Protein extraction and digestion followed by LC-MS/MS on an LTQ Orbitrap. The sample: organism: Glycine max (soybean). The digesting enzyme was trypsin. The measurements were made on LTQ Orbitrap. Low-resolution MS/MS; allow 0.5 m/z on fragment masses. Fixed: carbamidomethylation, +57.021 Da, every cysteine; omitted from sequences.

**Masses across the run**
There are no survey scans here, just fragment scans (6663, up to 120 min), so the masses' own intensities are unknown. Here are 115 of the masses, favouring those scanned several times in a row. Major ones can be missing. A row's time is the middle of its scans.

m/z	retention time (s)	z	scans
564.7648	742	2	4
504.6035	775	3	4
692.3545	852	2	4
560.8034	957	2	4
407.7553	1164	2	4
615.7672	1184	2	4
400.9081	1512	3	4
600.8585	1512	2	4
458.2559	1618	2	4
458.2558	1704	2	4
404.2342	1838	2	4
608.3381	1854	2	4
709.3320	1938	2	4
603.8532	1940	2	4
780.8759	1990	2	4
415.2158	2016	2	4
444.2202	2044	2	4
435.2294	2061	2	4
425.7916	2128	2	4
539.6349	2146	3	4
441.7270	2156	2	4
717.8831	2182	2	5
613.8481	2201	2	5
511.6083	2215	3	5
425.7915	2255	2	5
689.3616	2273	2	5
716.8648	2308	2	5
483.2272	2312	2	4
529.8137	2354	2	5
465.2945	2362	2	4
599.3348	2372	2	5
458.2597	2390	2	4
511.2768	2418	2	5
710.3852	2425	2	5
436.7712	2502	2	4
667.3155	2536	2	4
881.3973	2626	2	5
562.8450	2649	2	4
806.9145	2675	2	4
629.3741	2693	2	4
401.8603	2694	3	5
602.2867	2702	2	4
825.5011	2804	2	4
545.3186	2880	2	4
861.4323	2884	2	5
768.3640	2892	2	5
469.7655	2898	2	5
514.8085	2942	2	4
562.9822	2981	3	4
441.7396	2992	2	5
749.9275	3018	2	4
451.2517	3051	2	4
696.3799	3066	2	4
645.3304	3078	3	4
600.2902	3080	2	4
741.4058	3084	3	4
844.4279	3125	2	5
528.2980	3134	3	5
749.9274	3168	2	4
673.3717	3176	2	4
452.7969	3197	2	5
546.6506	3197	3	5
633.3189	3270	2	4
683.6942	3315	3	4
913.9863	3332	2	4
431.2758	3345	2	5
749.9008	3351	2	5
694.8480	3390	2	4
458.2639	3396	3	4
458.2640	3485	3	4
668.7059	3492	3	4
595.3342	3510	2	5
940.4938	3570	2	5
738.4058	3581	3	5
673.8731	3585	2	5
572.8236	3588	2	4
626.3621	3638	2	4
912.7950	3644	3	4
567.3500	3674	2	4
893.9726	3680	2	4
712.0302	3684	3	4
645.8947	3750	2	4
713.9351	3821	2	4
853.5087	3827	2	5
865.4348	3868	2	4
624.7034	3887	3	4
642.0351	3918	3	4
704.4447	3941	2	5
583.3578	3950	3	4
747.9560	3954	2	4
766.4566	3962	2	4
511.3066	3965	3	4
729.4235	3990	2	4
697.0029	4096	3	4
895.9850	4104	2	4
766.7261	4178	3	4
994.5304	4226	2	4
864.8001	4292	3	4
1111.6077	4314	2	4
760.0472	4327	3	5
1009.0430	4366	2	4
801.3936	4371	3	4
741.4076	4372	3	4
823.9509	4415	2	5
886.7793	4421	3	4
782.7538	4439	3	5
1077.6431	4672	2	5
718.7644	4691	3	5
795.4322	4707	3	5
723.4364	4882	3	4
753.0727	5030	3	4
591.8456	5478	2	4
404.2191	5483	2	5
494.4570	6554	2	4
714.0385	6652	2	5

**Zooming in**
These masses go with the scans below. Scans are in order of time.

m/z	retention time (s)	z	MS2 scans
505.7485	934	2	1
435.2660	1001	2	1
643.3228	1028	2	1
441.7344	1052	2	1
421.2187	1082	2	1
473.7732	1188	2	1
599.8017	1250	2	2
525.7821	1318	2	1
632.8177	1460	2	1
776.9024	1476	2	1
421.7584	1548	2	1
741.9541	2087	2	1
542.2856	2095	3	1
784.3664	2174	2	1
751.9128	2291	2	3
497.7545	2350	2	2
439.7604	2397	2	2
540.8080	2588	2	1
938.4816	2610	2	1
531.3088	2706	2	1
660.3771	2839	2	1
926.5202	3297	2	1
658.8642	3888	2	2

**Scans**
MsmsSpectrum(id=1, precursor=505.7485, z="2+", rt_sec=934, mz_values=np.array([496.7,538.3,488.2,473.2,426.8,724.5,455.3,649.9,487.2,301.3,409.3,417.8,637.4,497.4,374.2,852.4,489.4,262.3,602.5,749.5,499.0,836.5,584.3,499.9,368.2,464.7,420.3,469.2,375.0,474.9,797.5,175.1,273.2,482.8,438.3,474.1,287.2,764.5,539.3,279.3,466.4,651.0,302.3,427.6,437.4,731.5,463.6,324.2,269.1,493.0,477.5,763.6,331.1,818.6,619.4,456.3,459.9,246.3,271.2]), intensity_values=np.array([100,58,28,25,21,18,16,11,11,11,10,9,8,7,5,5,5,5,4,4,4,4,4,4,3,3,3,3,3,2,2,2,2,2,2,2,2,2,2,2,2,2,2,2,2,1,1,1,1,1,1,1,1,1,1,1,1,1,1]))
Call: GTQSVEFSR 0.99
Fragment annotation: 175.1 is y1, 262.3 is y2, 409.3 is y3, 538.3 is y4, 637.4 is y5, 724.5 is y6, 852.4 is y7, 426.8 is y7++, 374.2 is b4, 473.2 is b5, 602.5 is b6, 749.5 is b7, 836.5 is b8, 417.8 is y7-H2O++, 455.3 is b5-H2O, 584.3 is b6-H2O, 496.7 is prec-H2O++, 474.1 is b5 M+1, 539.3 is y4 M+1

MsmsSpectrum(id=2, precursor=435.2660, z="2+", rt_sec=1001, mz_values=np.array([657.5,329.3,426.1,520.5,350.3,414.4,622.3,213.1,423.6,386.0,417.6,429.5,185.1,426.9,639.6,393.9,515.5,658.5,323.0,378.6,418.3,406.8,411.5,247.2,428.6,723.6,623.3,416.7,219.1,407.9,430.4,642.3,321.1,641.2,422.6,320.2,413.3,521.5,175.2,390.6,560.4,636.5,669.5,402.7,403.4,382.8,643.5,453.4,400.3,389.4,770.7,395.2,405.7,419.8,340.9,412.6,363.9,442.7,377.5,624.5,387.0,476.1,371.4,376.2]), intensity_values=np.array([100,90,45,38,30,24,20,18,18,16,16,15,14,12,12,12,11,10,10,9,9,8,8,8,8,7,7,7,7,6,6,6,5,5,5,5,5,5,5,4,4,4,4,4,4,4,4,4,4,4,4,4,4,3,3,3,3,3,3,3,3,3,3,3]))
Call: VLHPIYK 0.99
Fragment annotation: 423.6 is y3, 520.5 is y4, 657.5 is y5, 329.3 is y5++, 770.7 is y6, 386.0 is y6++, 213.1 is b2, 350.3 is b3, 560.4 is b5, 723.6 is b6, 429.5 is b4-H2O, 426.1 is prec-H2O++, 430.4 is b4-H2O M+1, 521.5 is y4 M+1, 658.5 is y5 M+1

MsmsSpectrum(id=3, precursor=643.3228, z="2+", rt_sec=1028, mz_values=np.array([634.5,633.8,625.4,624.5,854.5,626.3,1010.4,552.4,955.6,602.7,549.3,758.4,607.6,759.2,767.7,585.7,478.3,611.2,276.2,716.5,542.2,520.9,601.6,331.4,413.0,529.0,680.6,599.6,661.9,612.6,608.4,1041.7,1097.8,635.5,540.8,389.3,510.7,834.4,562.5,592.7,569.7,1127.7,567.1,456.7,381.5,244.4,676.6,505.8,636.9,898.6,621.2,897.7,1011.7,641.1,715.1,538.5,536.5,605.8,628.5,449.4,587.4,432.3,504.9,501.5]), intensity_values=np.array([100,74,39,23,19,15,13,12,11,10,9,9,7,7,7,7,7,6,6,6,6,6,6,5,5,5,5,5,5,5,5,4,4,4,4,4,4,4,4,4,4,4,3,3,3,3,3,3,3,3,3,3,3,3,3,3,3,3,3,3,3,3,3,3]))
Call: TSAATSSQYLTR 0.99
Fragment annotation: 276.2 is y2, 389.3 is y3, 552.4 is y4, 680.6 is y5, 854.5 is y7, 955.6 is y8, 549.3 is y10++, 331.4 is b4, 432.3 is b5, 1010.4 is b10, 716.5 is b8-H2O, 634.5 is prec-H2O++

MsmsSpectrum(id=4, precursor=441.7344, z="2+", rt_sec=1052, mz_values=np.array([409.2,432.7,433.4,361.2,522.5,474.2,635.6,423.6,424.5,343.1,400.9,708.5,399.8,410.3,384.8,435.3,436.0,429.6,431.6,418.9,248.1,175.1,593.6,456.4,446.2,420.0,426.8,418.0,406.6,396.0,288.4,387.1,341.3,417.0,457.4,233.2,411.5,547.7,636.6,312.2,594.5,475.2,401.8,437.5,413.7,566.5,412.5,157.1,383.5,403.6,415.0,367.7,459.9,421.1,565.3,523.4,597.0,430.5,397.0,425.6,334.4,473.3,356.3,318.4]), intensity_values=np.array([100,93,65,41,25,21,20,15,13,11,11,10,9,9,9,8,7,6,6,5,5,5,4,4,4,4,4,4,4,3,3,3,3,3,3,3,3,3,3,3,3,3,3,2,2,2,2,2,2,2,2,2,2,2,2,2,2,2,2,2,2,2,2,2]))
Call: CSLLPHR 0.98
Fragment annotation: 175.1 is y1, 312.2 is y2, 409.2 is y3, 522.5 is y4, 635.6 is y5, 248.1 is b2, 361.2 is b3, 474.2 is b4, 708.5 is b6, 343.1 is b3-H2O, 432.7 is prec-H2O++, 410.3 is y3 M+1, 475.2 is b4 M+1, 523.4 is y4 M+1, 636.6 is y5 M+1

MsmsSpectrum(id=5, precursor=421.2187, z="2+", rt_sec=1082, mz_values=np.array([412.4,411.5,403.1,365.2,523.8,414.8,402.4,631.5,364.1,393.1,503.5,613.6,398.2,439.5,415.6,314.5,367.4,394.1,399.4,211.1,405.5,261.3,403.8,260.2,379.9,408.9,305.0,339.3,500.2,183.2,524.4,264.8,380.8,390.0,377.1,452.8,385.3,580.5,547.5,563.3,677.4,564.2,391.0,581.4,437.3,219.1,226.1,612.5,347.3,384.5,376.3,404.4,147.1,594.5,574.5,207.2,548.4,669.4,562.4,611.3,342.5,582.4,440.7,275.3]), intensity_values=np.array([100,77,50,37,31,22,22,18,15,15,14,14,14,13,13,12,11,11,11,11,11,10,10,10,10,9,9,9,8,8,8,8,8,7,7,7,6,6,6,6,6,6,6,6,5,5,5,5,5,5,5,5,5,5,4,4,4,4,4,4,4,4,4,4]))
Call: no peptide assigned

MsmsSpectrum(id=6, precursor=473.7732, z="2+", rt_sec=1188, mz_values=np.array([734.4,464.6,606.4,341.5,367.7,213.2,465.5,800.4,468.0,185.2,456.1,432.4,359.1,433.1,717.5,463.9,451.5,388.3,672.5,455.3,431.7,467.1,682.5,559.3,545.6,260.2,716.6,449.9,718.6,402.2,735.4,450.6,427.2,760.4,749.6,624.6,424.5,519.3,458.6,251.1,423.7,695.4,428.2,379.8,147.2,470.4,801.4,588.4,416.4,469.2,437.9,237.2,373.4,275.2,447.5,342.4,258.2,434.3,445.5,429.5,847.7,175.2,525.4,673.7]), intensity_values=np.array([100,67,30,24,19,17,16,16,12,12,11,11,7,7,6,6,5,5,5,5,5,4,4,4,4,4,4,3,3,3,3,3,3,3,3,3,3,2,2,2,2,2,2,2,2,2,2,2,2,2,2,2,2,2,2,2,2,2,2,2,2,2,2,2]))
Call: VIQSMIQK 0.99
Fragment annotation: 147.2 is y1, 275.2 is y2, 388.3 is y3, 519.3 is y4, 260.2 is y4++, 606.4 is y5, 734.4 is y6, 367.7 is y6++, 213.2 is b2, 559.3 is b5, 672.5 is b6, 800.4 is b7, 588.4 is y5-H2O, 717.5 is y6-NH3, 185.2 is a2, 464.6 is prec-H2O++, 718.6 is y6-NH3 M+1, 735.4 is y6 M+1, 801.4 is b7 M+1

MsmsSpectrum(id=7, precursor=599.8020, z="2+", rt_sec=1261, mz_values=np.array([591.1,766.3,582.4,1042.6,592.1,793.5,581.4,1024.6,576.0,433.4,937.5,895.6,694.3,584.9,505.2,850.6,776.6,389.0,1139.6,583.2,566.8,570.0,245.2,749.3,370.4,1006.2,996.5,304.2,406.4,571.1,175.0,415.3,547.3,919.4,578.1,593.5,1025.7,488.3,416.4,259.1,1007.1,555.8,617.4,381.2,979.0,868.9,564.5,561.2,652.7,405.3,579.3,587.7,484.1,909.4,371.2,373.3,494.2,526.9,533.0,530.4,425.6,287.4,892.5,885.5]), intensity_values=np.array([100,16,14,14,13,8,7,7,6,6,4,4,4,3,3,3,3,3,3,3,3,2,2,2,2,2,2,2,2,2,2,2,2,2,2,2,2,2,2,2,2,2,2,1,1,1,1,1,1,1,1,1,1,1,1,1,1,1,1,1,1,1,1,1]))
Call: RFENFVGSSR 0.99
Fragment annotation: 406.4 is y4, 505.2 is y5, 766.3 is y7, 895.6 is y8, 1042.6 is y9, 304.2 is b2, 433.4 is b3, 694.3 is b5, 793.5 is b6, 850.6 is b7, 937.5 is b8, 245.2 is y2-NH3, 776.6 is b6-NH3, 996.5 is a9, 591.1 is prec-H2O++

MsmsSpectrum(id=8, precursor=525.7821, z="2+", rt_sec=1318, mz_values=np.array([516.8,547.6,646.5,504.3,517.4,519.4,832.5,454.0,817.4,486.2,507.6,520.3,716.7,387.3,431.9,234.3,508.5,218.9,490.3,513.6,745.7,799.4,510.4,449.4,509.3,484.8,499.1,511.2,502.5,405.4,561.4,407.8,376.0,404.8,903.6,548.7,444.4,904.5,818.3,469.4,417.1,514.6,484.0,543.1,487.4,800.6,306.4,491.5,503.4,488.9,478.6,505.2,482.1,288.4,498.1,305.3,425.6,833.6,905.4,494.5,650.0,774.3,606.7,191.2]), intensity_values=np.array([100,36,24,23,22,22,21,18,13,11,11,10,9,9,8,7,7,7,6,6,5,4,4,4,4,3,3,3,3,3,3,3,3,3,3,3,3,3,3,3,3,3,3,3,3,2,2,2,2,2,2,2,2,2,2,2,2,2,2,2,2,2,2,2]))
Call: AFSVVGNAASK 0.99
Fragment annotation: 234.3 is y2, 305.3 is y3, 547.6 is y6, 646.5 is y7, 832.5 is y9, 306.4 is b3, 405.4 is b4, 504.3 is b5, 561.4 is b6, 817.4 is b9, 387.3 is b4-H2O, 486.2 is b5-H2O, 191.2 is a2, 516.8 is prec-H2O++, 487.4 is b5-H2O M+1, 505.2 is b5 M+1, 548.7 is y6 M+1, 818.3 is b9 M+1, 833.6 is y9 M+1

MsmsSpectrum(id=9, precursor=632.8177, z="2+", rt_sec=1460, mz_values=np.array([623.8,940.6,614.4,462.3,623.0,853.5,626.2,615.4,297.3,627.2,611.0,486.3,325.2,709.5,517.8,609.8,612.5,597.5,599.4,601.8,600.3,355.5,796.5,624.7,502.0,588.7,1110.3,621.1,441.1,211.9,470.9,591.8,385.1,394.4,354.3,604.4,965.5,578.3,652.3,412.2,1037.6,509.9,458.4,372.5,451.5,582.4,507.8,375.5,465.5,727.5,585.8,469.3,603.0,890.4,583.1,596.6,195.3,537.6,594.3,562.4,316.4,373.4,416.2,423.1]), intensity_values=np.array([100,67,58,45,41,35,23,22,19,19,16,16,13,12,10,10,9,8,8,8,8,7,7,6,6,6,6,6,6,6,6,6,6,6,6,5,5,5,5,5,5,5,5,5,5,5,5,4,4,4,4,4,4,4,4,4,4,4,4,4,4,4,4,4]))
Call: GPGLSGSGNYLSR 0.99
Fragment annotation: 375.5 is y3, 652.3 is y5, 709.5 is y6, 796.5 is y7, 853.5 is y8, 940.6 is y9, 325.2 is b4, 412.2 is b5, 469.3 is b6, 727.5 is b9, 890.4 is b10, 394.4 is b5-H2O, 297.3 is a4, 623.8 is prec-H2O++

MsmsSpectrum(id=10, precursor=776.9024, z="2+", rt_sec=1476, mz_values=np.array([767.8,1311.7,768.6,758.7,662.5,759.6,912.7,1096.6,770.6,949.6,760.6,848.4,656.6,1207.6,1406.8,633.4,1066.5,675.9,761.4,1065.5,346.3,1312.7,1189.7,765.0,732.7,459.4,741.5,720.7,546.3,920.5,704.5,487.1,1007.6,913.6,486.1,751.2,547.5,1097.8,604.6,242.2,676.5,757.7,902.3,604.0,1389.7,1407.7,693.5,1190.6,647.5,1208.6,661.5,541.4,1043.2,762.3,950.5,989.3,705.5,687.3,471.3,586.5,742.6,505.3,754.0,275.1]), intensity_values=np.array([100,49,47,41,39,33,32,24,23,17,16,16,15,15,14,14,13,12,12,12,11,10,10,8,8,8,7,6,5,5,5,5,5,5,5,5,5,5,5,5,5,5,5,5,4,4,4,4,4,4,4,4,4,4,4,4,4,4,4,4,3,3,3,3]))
Call: IQSQFTSGASSIAQK 0.99
Fragment annotation: 275.1 is y2, 346.3 is y3, 459.4 is y4, 546.3 is y5, 633.4 is y6, 704.5 is y7, 761.4 is y8, 848.4 is y9, 949.6 is y10, 1096.6 is y11, 1311.7 is y13, 656.6 is y13++, 242.2 is b2, 920.5 is b9, 1007.6 is b10, 1207.6 is b12, 1406.8 is b14, 586.5 is b5-H2O, 687.3 is b6-H2O, 1189.7 is b12-H2O, 1389.7 is b14-NH3, 1066.5 is a11, 767.8 is prec-H2O++, 762.3 is y8 M+1, 950.5 is y10 M+1, 1097.8 is y11 M+1, 1208.6 is b12 M+1, 1312.7 is y13 M+1, 1407.7 is b14 M+1

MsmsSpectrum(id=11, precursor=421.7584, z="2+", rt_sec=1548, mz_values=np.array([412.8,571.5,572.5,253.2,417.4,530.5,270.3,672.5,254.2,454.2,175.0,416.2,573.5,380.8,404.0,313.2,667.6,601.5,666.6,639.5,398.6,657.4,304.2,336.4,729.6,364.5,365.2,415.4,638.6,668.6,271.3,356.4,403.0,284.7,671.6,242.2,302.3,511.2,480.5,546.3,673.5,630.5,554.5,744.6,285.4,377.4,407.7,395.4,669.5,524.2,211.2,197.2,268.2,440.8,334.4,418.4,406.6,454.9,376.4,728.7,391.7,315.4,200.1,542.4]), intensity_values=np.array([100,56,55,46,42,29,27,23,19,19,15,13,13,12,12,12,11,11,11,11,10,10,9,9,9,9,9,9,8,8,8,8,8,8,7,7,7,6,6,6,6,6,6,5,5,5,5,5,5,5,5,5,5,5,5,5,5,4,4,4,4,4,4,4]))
Call: LGAALIER 0.99
Fragment annotation: 175.0 is y1, 304.2 is y2, 417.4 is y3, 530.5 is y4, 601.5 is y5, 672.5 is y6, 729.6 is y7, 242.2 is b3, 313.2 is b4, 412.8 is prec-H2O++, 418.4 is y3 M+1, 673.5 is y6 M+1

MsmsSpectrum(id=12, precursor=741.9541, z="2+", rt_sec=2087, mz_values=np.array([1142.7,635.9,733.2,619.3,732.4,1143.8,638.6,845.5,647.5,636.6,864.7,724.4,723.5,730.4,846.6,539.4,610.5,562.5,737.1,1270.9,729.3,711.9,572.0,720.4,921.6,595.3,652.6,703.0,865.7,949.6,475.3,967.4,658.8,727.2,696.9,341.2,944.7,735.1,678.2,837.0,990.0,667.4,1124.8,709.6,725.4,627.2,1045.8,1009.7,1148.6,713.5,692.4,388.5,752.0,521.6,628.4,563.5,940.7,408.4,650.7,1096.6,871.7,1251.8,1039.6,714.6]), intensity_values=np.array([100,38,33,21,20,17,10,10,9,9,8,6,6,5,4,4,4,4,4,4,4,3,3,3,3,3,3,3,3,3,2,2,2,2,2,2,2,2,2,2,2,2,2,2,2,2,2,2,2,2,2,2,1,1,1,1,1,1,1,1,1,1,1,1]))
Call: VIKPTVLIGSSGVGR 0.99
Fragment annotation: 475.3 is y5, 619.3 is y7, 732.4 is y8, 845.5 is y9, 944.7 is y10, 1142.7 is y12, 572.0 is y12++, 1270.9 is y13, 635.9 is y13++, 341.2 is b3, 539.4 is b5, 638.6 is b6, 864.7 is b8, 921.6 is b9, 610.5 is a6, 723.5 is a7, 733.2 is prec-H2O++, 865.7 is b8 M+1, 1143.8 is y12 M+1

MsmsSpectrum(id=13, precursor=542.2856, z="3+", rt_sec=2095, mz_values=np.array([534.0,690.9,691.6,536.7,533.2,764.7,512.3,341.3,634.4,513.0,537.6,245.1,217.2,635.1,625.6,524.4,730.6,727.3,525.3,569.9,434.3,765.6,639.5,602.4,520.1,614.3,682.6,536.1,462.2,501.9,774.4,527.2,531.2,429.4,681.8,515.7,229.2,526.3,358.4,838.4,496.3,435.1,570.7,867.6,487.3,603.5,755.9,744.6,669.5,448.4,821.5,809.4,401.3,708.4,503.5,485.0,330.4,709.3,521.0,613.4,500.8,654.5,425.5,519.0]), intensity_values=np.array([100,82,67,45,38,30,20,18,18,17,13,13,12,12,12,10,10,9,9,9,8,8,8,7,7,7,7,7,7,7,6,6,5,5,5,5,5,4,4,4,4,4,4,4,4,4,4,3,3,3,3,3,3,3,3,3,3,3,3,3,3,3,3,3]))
Call: PFIEDGVHSQNLIR 0.99
Fragment annotation: 401.3 is y3, 730.6 is y6, 867.6 is y7, 434.3 is y7++, 512.3 is y9++, 569.9 is y10++, 634.4 is y11++, 690.9 is y12++, 764.7 is y13++, 245.1 is b2, 358.4 is b3, 487.3 is b4, 602.4 is b5, 217.2 is a2, 625.6 is y11-H2O++ or y5-H2O, 536.7 is prec-H2O+++, 603.5 is b5 M+1

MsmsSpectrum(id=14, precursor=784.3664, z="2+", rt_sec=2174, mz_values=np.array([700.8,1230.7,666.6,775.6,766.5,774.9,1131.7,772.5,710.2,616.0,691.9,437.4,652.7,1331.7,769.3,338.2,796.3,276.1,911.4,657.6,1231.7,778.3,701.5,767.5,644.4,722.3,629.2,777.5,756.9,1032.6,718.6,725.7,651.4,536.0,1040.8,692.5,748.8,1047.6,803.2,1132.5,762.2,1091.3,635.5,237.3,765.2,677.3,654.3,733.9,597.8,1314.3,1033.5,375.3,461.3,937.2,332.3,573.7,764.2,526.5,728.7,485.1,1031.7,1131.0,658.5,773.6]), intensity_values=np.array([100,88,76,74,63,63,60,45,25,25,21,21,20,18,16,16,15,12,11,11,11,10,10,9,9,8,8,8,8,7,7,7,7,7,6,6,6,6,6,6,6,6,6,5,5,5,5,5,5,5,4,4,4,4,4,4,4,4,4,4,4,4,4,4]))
Call: RPASNMDPYVVTSM 0.99
Fragment annotation: 338.2 is y3, 437.4 is y4, 796.3 is y7, 911.4 is y8, 526.5 is b5, 772.5 is b7, 1032.6 is b9, 1131.7 is b10, 1230.7 is b11, 616.0 is b11++, 1331.7 is b12, 666.6 is b12++, 710.2 is b13++, 629.2 is a6, 657.6 is b6 or b12-H2O++, 775.6 is prec-H2O++, 773.6 is b7 M+1, 1033.5 is b9 M+1, 1231.7 is b11 M+1

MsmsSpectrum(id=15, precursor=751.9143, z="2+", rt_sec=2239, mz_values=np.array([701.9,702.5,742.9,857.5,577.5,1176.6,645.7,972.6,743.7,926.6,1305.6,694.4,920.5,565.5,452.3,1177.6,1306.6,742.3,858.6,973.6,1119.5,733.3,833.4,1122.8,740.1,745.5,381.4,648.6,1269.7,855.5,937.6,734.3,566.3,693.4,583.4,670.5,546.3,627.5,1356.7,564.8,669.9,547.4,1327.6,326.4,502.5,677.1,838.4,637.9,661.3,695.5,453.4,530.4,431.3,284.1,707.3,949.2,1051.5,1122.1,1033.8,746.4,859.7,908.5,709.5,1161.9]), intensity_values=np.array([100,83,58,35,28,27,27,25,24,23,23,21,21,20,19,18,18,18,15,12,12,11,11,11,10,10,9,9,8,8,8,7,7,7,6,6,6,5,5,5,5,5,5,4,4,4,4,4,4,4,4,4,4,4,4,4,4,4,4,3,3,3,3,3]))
Call: VLEQLSGQAPVFSK 0.99
Fragment annotation: 381.4 is y3, 577.5 is y5, 648.6 is y6, 833.4 is y8, 920.5 is y9, 1033.8 is y10, 1161.9 is y11, 702.5 is y13++, 583.4 is b5, 670.5 is b6, 855.5 is b8, 926.6 is b9, 1122.8 is b11, 1269.7 is b12, 1356.7 is b13, 452.3 is b4-H2O, 565.5 is b5-H2O, 709.5 is b7-H2O, 838.4 is b8-NH3, 908.5 is b9-H2O, 742.9 is prec-H2O++

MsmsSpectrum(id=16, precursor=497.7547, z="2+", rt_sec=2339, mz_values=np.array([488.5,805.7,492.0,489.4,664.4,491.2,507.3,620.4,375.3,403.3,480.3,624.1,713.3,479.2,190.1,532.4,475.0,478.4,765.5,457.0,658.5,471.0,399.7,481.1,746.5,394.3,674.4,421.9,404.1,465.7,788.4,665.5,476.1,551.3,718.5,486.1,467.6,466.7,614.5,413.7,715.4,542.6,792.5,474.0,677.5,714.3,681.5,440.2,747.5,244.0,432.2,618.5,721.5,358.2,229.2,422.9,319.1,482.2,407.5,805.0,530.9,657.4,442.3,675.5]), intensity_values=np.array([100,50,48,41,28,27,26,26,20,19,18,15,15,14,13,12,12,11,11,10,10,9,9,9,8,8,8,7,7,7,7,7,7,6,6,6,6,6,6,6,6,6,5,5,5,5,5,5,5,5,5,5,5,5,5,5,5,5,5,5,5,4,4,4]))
Call: (ac)-M(ox)FGIIGGNK 0.75; or (ac)-M(ox)FGILGGNK 0.25
Mass alone cannot separate the I and L versions.
Fragment annotation (top candidate): 375.3 is y4, 488.5 is y5, 658.5 is y7, 805.7 is y8, 403.3 is y8++, 190.1 is b1, 394.3 is b3, 507.3 is b4, 620.4 is b5, 677.5 is b6, 319.1 is b2-H2O

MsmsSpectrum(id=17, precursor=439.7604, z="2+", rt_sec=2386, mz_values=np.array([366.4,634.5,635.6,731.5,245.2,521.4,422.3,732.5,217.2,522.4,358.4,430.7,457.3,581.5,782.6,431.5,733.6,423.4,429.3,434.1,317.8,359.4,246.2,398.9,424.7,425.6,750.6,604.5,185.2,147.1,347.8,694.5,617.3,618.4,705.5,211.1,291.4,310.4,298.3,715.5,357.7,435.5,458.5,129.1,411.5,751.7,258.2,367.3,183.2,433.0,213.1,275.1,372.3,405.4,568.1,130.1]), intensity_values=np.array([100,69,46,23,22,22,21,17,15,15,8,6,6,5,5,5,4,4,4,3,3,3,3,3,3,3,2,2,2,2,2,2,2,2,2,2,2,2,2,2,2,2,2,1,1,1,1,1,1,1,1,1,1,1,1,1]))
Call: FPLVFQK 0.99
Fragment annotation: 147.1 is y1, 422.3 is y3, 521.4 is y4, 634.5 is y5, 317.8 is y5++, 731.5 is y6, 366.4 is y6++, 245.2 is b2, 358.4 is b3, 457.3 is b4, 604.5 is b5, 732.5 is b6, 217.2 is a2, 429.3 is a4, 423.4 is y3 M+1, 458.5 is b4 M+1, 733.6 is b6 M+1

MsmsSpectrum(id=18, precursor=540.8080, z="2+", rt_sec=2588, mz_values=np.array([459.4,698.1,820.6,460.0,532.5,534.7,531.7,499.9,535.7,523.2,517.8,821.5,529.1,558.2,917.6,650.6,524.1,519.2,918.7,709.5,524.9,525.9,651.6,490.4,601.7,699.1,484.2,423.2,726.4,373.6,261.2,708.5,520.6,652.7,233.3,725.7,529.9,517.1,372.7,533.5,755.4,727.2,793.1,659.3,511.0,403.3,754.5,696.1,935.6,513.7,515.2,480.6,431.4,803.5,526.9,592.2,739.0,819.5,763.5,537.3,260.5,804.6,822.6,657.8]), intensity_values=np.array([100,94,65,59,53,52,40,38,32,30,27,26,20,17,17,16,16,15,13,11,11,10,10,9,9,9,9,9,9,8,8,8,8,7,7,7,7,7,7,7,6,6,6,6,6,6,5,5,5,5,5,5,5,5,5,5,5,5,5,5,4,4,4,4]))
Call: YPGLNLYLK 0.85
Fragment annotation: 423.2 is y3, 650.6 is y5, 763.5 is y6, 820.6 is y7, 917.6 is y8, 459.4 is y8++, 261.2 is b2, 431.4 is b4, 233.3 is a2, 403.3 is a4, 531.7 is prec-H2O++, 918.7 is y8 M+1

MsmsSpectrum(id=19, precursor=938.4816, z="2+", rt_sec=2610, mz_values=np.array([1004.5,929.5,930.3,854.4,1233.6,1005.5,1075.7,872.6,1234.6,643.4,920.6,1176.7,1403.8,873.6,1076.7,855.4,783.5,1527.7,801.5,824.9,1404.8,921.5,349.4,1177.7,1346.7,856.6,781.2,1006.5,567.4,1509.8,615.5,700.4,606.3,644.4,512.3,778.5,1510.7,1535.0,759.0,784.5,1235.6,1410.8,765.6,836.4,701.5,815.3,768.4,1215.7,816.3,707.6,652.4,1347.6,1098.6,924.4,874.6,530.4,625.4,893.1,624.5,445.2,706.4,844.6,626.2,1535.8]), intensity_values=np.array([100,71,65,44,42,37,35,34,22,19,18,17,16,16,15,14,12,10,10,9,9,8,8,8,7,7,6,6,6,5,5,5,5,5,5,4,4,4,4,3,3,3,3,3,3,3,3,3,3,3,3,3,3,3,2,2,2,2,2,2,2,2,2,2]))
Call: MPLMGLGTAPEATSAVTTK 0.99
Fragment annotation: 349.4 is y3, 606.3 is y6, 707.6 is y7, 778.5 is y8, 1004.5 is y10, 1075.7 is y11, 1176.7 is y12, 1233.6 is y13, 1346.7 is y14, 1403.8 is y15, 1535.0 is y16, 824.9 is y17++, 530.4 is b5, 643.4 is b6, 700.4 is b7, 801.5 is b8, 872.6 is b9, 1098.6 is b11, 1527.7 is b16, 1215.7 is y13-H2O, 512.3 is b5-H2O, 625.4 is b6-H2O, 783.5 is b8-H2O, 854.4 is b9-H2O, 1410.8 is b15-H2O, 1509.8 is b16-H2O, 929.5 is prec-H2O++, 644.4 is b6 M+1, 701.5 is b7 M+1, 784.5 is b8-H2O M+1, 855.4 is b9-H2O M+1, 873.6 is b9 M+1, 1005.5 is y10 M+1, 1076.7 is y11 M+1, 1177.7 is y12 M+1, 1234.6 is y13 M+1, 1347.6 is y14 M+1, 1404.8 is y15 M+1, 1510.7 is b16-H2O M+1, 1535.8 is y16 M+1

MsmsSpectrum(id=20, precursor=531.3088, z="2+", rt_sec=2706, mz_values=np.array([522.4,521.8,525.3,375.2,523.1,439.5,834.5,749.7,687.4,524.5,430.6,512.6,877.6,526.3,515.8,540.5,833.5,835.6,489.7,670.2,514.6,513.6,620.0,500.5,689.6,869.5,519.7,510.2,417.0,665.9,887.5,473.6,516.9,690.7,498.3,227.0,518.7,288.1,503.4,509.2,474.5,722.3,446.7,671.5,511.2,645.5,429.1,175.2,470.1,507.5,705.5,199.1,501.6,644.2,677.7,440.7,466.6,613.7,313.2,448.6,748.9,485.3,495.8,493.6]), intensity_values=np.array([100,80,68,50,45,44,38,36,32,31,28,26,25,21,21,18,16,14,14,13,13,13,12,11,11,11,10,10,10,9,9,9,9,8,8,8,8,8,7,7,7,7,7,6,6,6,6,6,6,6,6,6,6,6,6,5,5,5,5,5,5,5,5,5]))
Call: ALQNLFSIR 0.99
Fragment annotation: 175.2 is y1, 288.1 is y2, 375.2 is y3, 749.7 is y6, 877.6 is y7, 439.5 is y7++, 495.8 is y8++, 313.2 is b3, 540.5 is b5, 687.4 is b6, 887.5 is b8, 869.5 is b8-H2O

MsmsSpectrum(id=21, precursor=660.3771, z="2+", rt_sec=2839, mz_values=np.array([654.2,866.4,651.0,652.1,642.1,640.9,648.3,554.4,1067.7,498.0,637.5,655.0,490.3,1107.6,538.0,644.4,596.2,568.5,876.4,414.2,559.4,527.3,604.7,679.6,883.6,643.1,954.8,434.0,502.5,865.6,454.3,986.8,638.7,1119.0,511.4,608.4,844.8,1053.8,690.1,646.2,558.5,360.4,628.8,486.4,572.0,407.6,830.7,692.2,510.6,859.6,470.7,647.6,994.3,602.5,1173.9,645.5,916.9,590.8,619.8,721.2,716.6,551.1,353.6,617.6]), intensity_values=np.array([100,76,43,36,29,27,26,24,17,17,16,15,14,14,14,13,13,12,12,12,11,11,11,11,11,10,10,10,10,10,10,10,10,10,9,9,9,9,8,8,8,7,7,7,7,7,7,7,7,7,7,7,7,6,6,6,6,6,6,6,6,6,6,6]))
Call: LVLQPQGFAIPH 0.99
Fragment annotation: 866.4 is y8, 434.0 is y8++, 498.0 is y9++, 1107.6 is y10, 554.4 is y10++, 454.3 is b4, 679.6 is b6, 883.6 is b8, 954.8 is b9, 1067.7 is b10, 865.6 is b8-H2O, 651.0 is prec-H2O++

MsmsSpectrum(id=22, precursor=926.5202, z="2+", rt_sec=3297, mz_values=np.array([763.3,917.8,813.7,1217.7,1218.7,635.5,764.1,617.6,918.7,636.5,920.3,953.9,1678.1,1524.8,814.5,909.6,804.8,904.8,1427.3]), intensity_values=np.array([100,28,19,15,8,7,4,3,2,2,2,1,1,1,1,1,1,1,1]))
Call: LLTPPIPENYLGNALAR 0.90
Fragment annotation: 1217.7 is y11, 1524.8 is y14, 763.3 is y14++, 813.7 is y15++, 635.5 is b6, 1678.1 is b16, 617.6 is b6-H2O, 917.8 is prec-H2O++, 636.5 is b6 M+1, 1218.7 is y11 M+1

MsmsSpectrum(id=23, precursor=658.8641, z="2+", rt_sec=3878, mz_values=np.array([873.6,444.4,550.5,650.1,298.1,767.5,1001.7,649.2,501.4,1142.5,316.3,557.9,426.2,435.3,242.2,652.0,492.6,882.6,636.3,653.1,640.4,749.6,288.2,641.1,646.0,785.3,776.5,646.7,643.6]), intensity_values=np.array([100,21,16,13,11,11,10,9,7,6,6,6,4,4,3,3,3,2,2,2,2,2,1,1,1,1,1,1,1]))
Call: DSLQPLLDFLR 0.99
Fragment annotation: 435.3 is y3, 550.5 is y4, 873.6 is y7, 1001.7 is y8, 501.4 is y8++, 557.9 is y9++, 316.3 is b3, 444.4 is b4, 767.5 is b7, 882.6 is b8, 1142.5 is b10, 492.6 is y8-H2O++, 298.1 is b3-H2O, 426.2 is b4-H2O, 636.3 is b6-H2O, 749.6 is b7-H2O, 650.1 is prec-H2O++

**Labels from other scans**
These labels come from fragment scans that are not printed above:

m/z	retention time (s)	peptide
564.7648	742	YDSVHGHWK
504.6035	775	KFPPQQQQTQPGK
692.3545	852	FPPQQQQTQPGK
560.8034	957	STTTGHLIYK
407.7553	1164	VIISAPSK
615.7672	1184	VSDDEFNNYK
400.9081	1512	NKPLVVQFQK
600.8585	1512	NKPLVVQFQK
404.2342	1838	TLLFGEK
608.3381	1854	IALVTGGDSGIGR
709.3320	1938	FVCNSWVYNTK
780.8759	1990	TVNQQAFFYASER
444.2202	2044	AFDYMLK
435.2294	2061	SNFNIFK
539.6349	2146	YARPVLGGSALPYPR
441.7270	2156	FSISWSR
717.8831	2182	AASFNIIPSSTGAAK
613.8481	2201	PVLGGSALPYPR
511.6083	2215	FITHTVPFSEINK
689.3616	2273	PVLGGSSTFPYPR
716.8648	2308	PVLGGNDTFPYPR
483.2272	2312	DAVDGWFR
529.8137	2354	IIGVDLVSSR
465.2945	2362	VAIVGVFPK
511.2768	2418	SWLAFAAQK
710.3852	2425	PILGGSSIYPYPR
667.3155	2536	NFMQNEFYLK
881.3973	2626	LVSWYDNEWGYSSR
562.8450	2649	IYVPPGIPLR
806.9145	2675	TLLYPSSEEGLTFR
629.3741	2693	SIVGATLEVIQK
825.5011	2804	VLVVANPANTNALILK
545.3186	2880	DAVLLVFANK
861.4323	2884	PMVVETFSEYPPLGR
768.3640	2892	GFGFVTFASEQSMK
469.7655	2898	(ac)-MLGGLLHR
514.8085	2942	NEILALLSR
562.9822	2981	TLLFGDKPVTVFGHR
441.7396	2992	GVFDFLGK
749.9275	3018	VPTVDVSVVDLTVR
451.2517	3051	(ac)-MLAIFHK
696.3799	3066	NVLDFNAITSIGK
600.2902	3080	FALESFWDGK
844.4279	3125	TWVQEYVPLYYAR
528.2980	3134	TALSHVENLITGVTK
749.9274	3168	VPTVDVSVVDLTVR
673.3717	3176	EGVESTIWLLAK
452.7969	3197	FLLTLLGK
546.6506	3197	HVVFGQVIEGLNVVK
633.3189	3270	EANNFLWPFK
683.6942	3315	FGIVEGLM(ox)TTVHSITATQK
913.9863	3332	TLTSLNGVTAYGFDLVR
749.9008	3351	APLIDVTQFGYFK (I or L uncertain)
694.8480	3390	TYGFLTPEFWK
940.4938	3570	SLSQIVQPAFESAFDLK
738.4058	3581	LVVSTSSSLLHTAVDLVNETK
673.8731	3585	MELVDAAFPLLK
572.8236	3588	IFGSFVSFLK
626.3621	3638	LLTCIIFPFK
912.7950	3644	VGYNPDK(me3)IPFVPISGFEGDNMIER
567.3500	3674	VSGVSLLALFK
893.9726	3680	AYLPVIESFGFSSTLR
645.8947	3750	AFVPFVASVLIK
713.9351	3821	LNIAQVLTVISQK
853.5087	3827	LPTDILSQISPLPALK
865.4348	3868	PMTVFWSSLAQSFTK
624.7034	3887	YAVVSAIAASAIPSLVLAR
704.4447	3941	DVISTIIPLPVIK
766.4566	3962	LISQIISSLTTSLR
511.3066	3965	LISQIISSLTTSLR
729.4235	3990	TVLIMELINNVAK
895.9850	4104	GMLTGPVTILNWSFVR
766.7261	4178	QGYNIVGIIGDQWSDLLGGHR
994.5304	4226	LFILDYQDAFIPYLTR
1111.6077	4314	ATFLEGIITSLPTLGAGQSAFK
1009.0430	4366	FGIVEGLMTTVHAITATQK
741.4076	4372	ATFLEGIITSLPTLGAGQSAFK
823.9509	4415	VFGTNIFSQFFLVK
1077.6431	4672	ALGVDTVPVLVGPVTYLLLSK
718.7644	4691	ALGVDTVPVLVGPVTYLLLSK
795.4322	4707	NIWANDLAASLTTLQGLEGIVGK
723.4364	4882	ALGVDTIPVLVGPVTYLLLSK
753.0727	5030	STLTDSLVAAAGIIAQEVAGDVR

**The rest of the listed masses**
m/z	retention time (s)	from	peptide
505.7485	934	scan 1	GTQSVEFSR
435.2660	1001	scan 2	VLHPIYK
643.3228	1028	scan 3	TSAATSSQYLTR
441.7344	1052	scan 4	CSLLPHR
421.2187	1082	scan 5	unknown
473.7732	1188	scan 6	VIQSMIQK
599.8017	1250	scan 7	RFENFVGSSR
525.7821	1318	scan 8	AFSVVGNAASK
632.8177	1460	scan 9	GPGLSGSGNYLSR
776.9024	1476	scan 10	IQSQFTSGASSIAQK
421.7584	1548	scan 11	LGAALIER
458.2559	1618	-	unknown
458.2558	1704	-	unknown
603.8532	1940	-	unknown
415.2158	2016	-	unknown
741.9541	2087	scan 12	VIKPTVLIGSSGVGR
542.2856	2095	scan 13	PFIEDGVHSQNLIR
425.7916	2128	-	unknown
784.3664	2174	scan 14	RPASNMDPYVVTSM
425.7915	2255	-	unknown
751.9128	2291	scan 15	VLEQLSGQAPVFSK
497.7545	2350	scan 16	(ac)-M(ox)FGIIGGNK (I or L uncertain)
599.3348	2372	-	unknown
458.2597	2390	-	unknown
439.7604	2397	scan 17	FPLVFQK
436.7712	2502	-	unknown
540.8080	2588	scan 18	YPGLNLYLK
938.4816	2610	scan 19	MPLMGLGTAPEATSAVTTK
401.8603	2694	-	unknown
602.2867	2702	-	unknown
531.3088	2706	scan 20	ALQNLFSIR
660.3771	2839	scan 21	LVLQPQGFAIPH
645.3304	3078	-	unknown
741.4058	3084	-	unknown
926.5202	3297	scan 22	LLTPPIPENYLGNALAR
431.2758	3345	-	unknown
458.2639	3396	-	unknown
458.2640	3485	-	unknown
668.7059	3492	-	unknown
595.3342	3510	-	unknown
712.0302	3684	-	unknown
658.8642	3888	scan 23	DSLQPLLDFLR
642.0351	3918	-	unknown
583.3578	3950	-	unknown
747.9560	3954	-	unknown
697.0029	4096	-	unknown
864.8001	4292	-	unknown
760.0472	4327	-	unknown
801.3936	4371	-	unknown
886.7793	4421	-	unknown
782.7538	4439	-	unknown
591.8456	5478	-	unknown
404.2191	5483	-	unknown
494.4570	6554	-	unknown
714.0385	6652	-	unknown